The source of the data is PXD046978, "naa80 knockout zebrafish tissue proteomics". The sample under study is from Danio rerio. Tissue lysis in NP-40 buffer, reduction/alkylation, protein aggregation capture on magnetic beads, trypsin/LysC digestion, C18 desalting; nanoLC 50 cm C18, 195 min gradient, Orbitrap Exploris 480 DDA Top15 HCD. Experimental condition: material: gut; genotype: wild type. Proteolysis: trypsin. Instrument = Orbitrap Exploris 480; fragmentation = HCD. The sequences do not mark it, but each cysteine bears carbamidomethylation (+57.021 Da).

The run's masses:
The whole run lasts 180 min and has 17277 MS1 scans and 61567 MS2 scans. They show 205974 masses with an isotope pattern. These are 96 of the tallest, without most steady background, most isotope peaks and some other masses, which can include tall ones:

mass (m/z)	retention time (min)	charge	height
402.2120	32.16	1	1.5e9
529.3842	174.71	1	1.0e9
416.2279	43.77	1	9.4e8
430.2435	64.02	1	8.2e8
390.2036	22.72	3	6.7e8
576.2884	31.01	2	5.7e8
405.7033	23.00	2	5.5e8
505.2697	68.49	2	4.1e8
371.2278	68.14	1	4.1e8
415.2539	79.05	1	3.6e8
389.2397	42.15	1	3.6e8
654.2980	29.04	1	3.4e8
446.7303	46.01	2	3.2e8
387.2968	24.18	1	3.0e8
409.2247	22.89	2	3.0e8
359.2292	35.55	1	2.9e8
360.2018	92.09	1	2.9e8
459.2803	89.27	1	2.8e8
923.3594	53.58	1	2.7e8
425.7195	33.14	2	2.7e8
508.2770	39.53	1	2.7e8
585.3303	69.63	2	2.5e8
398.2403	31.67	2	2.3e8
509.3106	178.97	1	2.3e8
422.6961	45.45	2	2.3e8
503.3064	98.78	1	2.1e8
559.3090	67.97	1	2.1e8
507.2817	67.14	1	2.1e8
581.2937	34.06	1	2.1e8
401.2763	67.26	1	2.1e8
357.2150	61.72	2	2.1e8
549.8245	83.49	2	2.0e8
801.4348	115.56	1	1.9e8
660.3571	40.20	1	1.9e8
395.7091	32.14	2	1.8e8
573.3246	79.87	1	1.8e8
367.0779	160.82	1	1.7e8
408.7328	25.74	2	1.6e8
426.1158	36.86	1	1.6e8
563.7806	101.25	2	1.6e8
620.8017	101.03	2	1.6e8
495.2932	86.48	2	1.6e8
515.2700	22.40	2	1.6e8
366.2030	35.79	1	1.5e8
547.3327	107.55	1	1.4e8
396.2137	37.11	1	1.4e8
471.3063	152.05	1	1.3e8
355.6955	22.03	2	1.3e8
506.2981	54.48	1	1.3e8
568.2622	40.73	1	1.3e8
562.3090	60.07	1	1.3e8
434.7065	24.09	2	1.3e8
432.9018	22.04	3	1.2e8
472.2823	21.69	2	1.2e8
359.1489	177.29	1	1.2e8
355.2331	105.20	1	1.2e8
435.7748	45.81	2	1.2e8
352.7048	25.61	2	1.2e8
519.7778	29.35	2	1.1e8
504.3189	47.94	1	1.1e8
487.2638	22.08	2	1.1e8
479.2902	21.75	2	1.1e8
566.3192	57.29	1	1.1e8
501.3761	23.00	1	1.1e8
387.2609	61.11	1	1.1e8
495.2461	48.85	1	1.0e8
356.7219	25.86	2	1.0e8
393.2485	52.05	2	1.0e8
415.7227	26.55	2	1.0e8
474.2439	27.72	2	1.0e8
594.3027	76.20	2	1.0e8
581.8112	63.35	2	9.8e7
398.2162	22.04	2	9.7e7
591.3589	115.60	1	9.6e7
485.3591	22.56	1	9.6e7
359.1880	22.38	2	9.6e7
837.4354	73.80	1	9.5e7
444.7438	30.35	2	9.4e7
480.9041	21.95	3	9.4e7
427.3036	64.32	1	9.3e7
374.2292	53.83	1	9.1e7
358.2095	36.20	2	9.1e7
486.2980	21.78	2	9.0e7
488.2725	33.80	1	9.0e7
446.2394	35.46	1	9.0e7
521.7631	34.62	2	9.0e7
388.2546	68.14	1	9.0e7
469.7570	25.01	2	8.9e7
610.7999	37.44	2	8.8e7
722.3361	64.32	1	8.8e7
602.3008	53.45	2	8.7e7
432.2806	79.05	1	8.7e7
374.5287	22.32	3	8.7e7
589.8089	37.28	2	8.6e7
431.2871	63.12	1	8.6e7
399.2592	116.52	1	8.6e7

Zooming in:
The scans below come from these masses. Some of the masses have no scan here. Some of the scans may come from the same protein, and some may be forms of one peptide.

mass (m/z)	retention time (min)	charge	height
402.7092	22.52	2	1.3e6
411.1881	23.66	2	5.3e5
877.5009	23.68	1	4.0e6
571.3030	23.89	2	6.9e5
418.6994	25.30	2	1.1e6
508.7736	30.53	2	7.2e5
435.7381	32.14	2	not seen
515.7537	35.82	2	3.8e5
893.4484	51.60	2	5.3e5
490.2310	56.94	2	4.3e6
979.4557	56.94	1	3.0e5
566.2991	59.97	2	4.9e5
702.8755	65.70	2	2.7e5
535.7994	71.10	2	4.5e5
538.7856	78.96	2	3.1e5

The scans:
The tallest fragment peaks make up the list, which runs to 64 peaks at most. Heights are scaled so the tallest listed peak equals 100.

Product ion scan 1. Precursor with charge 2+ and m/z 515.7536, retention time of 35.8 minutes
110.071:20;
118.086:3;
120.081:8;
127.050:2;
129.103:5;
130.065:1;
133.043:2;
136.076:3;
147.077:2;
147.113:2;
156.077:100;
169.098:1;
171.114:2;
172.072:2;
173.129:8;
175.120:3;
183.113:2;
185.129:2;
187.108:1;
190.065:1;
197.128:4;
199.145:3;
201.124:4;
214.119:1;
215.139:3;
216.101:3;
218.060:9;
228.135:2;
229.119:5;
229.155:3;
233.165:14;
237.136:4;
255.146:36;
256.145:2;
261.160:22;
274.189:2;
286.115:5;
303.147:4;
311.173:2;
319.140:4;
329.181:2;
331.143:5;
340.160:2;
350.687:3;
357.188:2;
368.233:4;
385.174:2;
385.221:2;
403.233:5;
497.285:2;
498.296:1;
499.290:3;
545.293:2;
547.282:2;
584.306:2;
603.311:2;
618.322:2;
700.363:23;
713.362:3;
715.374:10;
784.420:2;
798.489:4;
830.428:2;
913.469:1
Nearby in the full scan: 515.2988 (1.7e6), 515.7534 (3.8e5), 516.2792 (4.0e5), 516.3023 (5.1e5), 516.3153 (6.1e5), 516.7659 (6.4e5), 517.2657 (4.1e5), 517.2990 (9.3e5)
Peak identities: 175.120: y1 +R | 274.189: y2 +V | 403.233: y3 +E | 603.311: y5 +AE | 700.363: y6 +P | 350.687: y6++ | 218.060: b2 +CG | 331.143: b3 +L | 385.221: y3-H2O | 133.043: a1 | 190.065: a2 | 303.147: a3
Proposed sequence: CGLPAEEVR
Confidence: 99%
Alternatives: nothing close

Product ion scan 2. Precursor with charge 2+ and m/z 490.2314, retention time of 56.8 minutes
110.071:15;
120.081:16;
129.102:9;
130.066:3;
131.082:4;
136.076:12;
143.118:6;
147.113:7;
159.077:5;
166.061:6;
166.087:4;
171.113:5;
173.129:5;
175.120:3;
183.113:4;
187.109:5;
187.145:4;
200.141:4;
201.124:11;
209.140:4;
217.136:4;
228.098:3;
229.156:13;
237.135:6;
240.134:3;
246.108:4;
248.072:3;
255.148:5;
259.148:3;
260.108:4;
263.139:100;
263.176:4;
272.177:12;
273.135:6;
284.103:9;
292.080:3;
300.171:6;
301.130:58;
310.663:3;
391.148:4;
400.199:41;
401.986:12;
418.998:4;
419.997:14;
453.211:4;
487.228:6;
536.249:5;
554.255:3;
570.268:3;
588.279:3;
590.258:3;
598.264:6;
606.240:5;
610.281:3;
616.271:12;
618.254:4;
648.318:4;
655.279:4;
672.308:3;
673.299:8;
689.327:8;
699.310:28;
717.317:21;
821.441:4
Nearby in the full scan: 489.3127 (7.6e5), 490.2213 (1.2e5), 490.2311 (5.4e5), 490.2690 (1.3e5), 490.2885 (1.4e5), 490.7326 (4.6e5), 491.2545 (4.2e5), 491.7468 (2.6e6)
Peak identities: 166.087: y1 +F | 263.139: y2 +P | 301.130: b2 +YH | 400.199: b3 +V | 487.228: b4 +S | 616.271: b5 +E | 717.317: b6 +T | 598.264: b5-H2O | 699.310: b6-H2O | 273.135: a2 | 588.279: a5 | 689.327: a6 | 187.109: internal-VS | 209.140: internal-HV-CO | 237.135: internal-HV | 453.211: internal-HVSE | 110.071: Imm-H | 120.081: Imm-F | 136.076: Imm-Y
Proposed sequence: YHVSETPF
Confidence: 99%
Alternatives: nothing close

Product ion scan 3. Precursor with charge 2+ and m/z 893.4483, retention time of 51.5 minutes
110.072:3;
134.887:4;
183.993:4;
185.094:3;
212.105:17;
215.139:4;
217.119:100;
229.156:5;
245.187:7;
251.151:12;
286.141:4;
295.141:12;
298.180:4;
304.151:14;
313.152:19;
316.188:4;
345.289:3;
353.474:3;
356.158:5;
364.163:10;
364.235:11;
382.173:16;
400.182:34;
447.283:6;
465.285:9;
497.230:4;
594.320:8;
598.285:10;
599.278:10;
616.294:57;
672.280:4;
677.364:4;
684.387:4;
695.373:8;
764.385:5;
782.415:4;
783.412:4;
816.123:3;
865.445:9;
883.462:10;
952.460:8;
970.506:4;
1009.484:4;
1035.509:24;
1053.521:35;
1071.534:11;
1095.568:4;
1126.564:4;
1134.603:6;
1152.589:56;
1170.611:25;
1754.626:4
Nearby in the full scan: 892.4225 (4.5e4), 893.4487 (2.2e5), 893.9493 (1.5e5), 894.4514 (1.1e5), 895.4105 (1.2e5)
Peak identities: 217.119: y2 +PT | 304.151: y3 +S | 616.294: y6 +PNT | 251.151: b2 +IH | 364.235: b3 +I | 465.285: b4 +T | 594.320: b5 +E | 695.373: b6 +T | 883.462: b8 +ST | 1071.534: b10 +ST | 1170.611: b11 +V | 286.141: y3-H2O | 598.285: y6-H2O | 677.364: b6-H2O | 865.445: b8-H2O | 1053.521: b10-H2O | 1152.589: b11-H2O | 185.094: internal-SP | 212.105: internal-PN | 215.139: internal-IT | 295.141: internal-PNT-H2O | 313.152: internal-PNT | 400.182: internal-PNTS | 110.072: Imm-H
Proposed sequence: IHITETSTSTVPNTSPT
Confidence: 99%
Alternatives: nothing close

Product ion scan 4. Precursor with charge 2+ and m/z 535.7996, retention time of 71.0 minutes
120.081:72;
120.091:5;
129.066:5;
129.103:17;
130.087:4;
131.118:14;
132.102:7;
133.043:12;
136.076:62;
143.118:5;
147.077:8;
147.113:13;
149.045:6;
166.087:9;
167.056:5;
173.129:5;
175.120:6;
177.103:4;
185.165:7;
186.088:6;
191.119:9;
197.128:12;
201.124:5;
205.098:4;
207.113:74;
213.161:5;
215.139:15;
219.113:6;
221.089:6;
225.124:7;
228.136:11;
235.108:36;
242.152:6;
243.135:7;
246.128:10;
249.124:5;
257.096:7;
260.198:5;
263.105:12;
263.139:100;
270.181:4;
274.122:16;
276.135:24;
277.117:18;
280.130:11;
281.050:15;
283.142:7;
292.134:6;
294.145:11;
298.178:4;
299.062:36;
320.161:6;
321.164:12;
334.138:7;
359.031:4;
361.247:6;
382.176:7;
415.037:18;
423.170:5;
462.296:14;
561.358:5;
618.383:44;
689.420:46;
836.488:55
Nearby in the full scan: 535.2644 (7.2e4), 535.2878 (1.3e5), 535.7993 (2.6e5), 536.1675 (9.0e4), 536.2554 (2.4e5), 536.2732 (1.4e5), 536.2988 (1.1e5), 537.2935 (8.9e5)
Peak identities: 147.113: y1 +K | 260.198: y2 +L | 361.247: y3 +T | 462.296: y4 +T | 561.358: y5 +V | 618.383: y6 +G | 689.420: y7 +A | 836.488: y8 +F | 235.108: b2 +AY | 382.176: b3 +F | 129.103: y1-H2O | 130.087: y1-NH3 | 207.113: a2 | 129.066: internal-AG | 173.129: internal-VT-CO | 191.119: internal-FA-CO | 197.128: internal-TL-H2O | 201.124: internal-VT | 215.139: internal-TL | 219.113: internal-FA | 228.136: internal-AGV | 276.135: internal-FAG | 120.081: Imm-F | 136.076: Imm-Y
Proposed sequence: AYFAGVTTLK
Confidence: 99%
Alternatives: nothing close

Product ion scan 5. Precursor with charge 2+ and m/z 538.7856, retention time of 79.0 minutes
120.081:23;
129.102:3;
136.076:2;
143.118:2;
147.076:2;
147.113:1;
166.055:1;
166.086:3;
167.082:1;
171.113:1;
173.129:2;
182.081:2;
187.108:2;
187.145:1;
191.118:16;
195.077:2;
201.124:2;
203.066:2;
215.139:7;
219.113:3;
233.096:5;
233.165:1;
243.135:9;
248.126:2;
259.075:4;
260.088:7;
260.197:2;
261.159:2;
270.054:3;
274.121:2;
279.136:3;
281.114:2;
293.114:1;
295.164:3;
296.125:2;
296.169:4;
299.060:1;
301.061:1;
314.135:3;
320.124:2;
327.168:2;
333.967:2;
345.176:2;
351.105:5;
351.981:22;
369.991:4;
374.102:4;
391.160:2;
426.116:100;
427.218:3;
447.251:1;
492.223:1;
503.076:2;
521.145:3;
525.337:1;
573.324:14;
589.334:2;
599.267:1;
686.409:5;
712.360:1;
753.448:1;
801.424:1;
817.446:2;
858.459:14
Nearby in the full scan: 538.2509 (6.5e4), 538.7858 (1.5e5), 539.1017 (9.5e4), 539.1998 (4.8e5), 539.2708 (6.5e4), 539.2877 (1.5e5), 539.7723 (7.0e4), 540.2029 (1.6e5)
Peak identities: 147.113: y1 +K | 260.197: y2 +L | 573.324: y5 +PSE | 686.409: y6 +I | 858.459: y8 +GD | 219.113: b2 +AF | 391.160: b4 +GD | 129.102: y1-H2O | 191.118: a2 | 296.125: internal-PSE-H2O | 314.135: internal-PSE | 320.124: internal-FGD | 427.218: internal-IPSE | 120.081: Imm-F
Proposed sequence: AFGDIPSELK
Confidence: 99%
Alternatives: nothing close

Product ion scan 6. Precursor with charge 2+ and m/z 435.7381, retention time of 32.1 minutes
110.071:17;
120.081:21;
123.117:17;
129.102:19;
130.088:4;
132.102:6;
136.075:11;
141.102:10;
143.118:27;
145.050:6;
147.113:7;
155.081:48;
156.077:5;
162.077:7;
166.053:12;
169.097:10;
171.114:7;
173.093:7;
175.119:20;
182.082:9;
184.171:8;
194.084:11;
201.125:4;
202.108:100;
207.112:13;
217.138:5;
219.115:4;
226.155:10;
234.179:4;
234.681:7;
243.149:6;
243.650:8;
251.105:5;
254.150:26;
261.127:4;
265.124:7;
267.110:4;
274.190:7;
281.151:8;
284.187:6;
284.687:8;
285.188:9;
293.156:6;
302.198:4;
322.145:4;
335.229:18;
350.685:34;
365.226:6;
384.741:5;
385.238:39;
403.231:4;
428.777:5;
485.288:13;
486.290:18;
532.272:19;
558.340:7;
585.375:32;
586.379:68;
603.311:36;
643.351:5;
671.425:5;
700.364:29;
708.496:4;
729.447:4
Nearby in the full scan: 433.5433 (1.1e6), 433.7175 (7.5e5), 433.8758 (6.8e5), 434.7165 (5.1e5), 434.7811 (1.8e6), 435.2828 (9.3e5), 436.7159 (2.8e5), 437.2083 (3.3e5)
Against scan 1, this peptide measures about 160.03 Da lighter. Recurring here: that scan's y1, y2, y3, y5, y6 and y6++. Moved by the same mass: that scan's b3 to 171.114 (b2 here).
Peak identities: 175.119: y1 +R | 274.190: y2 +V | 403.231: y3 +E | 532.272: y4 +E | 603.311: y5 +A | 700.364: y6 +P | 350.685: y6++ | 171.114: b2 +GL | 293.156: y5-H2O++ | 143.118: a2
Proposed sequence: GLPAEEVR
Confidence: 99%
Alternatives: nothing close

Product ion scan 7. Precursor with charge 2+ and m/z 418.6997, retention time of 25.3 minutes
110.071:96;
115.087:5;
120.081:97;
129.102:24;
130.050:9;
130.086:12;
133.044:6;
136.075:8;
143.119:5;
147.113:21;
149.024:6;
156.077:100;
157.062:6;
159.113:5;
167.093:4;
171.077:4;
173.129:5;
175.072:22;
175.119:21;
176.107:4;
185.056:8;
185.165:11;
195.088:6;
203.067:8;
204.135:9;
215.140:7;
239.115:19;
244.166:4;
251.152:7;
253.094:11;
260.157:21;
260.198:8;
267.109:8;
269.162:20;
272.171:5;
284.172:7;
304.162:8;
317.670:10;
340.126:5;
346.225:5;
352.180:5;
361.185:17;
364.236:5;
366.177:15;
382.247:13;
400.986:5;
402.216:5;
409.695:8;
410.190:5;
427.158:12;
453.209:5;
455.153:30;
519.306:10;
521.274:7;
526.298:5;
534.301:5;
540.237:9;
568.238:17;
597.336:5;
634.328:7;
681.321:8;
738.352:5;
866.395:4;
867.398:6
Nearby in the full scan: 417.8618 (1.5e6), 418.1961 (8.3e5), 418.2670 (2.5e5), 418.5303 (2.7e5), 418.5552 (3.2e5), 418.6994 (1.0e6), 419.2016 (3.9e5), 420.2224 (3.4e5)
Peak identities: 156.077: y1 +H | 269.162: y2 +L | 382.247: y3 +I | 519.306: y4 +H | 260.157: y4++ | 634.328: y5 +D | 317.670: y5++ | 361.185: y6++ +S | 203.067: b2 +DS | 455.153: b4 +DH | 568.238: b5 +I | 681.321: b6 +L | 251.152: y2-H2O | 364.236: y3-H2O | 352.180: y6-H2O++ | 185.056: b2-H2O | 175.072: a2 | 427.158: a4 | 409.695: precursor-H2O++ | 410.190: precursor-NH3++ | 253.094: internal-DH | 340.126: internal-SDH | 366.177: internal-DHI | 453.209: internal-SDHI | 110.071: Imm-H
Proposed sequence: DSDHILH
Confidence: 99%
Alternatives: nothing close

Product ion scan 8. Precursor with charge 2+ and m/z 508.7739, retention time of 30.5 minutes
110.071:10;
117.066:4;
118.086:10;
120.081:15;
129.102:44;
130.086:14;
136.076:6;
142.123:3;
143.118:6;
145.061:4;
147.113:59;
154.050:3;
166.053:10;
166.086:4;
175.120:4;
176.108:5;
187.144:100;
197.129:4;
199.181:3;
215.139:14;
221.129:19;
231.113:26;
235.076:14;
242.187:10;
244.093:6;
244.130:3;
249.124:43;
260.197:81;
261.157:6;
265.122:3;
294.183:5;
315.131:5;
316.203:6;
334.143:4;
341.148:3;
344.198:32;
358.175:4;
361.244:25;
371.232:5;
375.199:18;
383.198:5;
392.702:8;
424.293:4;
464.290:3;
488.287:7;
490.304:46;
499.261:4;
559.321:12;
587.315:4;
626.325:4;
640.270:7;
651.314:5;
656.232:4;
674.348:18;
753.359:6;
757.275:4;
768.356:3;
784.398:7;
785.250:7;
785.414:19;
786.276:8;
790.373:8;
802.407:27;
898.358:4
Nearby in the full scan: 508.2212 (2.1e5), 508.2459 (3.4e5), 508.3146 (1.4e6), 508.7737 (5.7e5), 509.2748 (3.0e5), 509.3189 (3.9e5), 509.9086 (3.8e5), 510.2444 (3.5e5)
Peak identities: 147.113: y1 +K | 261.157: y2 +N | 375.199: y3 +N | 488.287: y4 +I | 559.321: y5 +A | 674.348: y6 +D | 802.407: y7 +Q | 215.139: b2 +TI | 129.102: y1-H2O | 130.086: y1-NH3 | 244.130: y2-NH3 | 358.175: y3-NH3 | 784.398: y7-H2O | 392.702: y7-H2O++ | 197.129: b2-H2O | 187.144: a2 | 315.131: internal-QDA
Proposed sequence: TIQDAINNK
Confidence: 99%
Alternatives: nothing close

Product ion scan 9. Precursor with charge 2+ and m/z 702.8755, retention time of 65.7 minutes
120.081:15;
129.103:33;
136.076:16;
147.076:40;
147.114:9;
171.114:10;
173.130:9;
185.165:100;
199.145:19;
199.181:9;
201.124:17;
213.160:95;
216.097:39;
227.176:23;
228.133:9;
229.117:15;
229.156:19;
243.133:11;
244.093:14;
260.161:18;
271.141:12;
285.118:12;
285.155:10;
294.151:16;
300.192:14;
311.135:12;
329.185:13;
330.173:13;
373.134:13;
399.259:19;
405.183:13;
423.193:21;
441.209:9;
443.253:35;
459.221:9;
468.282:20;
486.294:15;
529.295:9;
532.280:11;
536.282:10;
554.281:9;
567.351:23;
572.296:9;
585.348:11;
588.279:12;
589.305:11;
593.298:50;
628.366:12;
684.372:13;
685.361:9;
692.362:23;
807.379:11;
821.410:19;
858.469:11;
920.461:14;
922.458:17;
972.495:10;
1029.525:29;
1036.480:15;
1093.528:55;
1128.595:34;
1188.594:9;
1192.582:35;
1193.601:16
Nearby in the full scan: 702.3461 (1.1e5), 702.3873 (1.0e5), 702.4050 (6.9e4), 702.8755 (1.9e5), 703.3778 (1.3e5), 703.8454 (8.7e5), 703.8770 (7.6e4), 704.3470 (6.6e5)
Peak identities: 147.114: y1 +K | 294.151: y2 +M(ox) | 423.193: y3 +E | 536.282: y4 +I | 593.298: y5 +G | 692.362: y6 +V | 821.410: y7 +E | 922.458: y8 +T | 1093.528: y10 +GN | 1192.582: y11 +V | 213.160: b2 +LV | 129.103: y1-H2O | 405.183: y3-H2O | 628.366: y6-CH4SO | 1029.525: y10-CH4SO | 1128.595: y11-CH4SO | 588.279: y11-NH3++ | 185.165: a2 | 271.141: internal-VGN
Proposed sequence: LVVGNTEVGIEM(ox)K
Confidence: 99%
Alternatives: nothing close

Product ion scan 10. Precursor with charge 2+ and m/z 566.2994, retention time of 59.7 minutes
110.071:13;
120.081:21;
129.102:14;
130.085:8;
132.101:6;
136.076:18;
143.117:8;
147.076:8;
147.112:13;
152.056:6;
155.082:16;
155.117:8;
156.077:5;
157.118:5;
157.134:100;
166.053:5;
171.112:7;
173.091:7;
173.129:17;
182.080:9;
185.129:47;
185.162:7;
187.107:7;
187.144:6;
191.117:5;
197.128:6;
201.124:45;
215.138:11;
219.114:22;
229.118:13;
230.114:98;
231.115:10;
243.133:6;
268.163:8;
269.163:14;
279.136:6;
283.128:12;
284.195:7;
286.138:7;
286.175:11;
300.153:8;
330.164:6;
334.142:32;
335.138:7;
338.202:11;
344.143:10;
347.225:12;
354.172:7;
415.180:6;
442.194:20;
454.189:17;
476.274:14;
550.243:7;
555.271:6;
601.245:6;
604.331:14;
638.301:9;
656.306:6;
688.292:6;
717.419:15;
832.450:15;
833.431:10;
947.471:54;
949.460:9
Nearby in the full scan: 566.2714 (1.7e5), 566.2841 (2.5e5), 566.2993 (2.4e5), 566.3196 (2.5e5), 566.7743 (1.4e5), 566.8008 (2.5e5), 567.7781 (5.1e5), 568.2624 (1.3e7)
Peak identities: 147.112: y1 +K | 347.225: y3 +SI | 476.274: y4 +E | 604.331: y5 +Q | 717.419: y6 +I | 832.450: y7 +D | 947.471: y8 +D | 185.129: b2 +AL | 300.153: b3 +D | 415.180: b4 +D | 129.102: y1-H2O | 130.085: y1-NH3 | 157.134: a2 | 330.164: internal-ESI | 344.143: internal-LDD
Proposed sequence: ALDDIQESIK
Confidence: 99%
Alternatives: nothing close

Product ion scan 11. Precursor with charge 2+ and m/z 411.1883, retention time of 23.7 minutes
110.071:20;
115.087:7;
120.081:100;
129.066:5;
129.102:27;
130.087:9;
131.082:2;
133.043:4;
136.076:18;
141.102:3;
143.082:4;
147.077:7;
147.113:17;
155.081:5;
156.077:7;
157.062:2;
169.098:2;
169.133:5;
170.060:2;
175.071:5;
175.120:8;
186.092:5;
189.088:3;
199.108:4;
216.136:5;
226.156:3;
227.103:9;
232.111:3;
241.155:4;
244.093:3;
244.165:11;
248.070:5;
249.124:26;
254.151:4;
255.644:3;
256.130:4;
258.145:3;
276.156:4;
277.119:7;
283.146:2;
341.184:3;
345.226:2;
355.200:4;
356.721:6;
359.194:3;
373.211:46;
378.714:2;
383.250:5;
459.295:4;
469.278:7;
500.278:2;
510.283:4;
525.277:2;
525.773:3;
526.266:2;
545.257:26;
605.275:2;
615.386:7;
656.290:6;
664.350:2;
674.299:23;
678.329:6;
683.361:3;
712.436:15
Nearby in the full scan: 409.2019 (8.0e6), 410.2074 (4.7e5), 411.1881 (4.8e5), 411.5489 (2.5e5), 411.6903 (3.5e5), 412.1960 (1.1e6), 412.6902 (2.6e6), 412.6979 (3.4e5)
Peak identities: 147.113: y1 +K | 276.156: y2 +E | 373.211: y3 +P | 545.257: y5 +GD | 674.299: y6 +E | 277.119: b2 +FE | 129.102: y1-H2O | 130.087: y1-NH3 | 258.145: y2-H2O | 355.200: y3-H2O | 656.290: y6-H2O | 249.124: a2 | 199.108: internal-PE-CO | 227.103: internal-PE | 120.081: Imm-F
Proposed sequence: FEGDPEK
Confidence: 98%
Alternatives: nothing close

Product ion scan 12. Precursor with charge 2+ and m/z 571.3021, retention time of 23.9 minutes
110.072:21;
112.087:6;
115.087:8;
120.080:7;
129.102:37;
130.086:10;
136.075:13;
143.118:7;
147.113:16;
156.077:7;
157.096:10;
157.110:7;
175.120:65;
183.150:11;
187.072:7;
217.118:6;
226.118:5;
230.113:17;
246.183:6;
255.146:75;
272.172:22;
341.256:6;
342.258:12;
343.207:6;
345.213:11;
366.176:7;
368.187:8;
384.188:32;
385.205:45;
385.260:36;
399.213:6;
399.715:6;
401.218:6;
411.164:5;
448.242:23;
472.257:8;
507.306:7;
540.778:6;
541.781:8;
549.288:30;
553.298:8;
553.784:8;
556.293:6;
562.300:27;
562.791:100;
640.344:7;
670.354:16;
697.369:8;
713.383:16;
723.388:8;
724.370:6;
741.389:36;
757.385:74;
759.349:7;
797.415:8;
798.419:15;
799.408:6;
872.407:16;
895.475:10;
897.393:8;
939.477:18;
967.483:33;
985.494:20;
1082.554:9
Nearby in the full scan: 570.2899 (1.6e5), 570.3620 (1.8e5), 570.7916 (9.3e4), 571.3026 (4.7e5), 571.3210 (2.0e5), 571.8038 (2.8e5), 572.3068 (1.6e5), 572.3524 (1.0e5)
Peak identities: 175.120: y1 +R | 401.218: y3 +PE | 670.354: y6 +PAT | 757.385: y7 +S | 872.407: y8 +D | 985.494: y9 +L | 472.257: b4 | 640.344: b6 +PA | 741.389: b7 +T | 967.483: b9 +PE | 157.110: y1-H2O | 384.188: y3-NH3 | 368.187: b3-NH3 | 723.388: b7-H2O | 724.370: b7-NH3 | 562.300: precursor-H2O++ | 562.791: precursor-NH3++ | 112.087: Imm-R-NH3
Proposed sequence: RLDSPATPER
Confidence: 99%
Alternatives: nothing close

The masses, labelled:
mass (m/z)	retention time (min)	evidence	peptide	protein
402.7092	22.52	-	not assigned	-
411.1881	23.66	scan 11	FEGDPEK	bri3bp
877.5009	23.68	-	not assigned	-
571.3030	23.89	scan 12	RLDSPATPER	xdh
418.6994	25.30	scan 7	DSDHILH	xdh
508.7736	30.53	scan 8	TIQDAINNK	xdh
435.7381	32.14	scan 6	GLPAEEVR	xdh
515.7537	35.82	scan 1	CGLPAEEVR	xdh
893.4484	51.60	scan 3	IHITETSTSTVPNTSPT	xdh
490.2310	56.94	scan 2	YHVSETPF	ndufb6
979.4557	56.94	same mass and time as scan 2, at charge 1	YHVSETPF	ndufb6
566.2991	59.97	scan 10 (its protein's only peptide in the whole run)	ALDDIQESIK	smfn (rests on one peptide)
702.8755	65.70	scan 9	LVVGNTEVGIEM(ox)K	xdh
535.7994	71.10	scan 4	AYFAGVTTLK	ndufb6
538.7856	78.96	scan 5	AFGDIPSELK	xdh

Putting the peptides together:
- Scans 1, 3, 5, 6, 7, 8, 9 and 12: 8 peptides of Xanthine dehydrogenase/oxidase (xdh, E7F022). These scans cover residues 274-286, 719-727, 747-753, 956-964, 1083-1099, 1253-1262 and 1314-1323 of its 1351 residues.
- Scans 2 and 4: 2 peptides of NADH dehydrogenase [ubiquinone] 1 beta subcomplex subunit 6 (ndufb6, Q6PBJ6). These scans cover residues 64-73 and 88-95 of its 128 residues.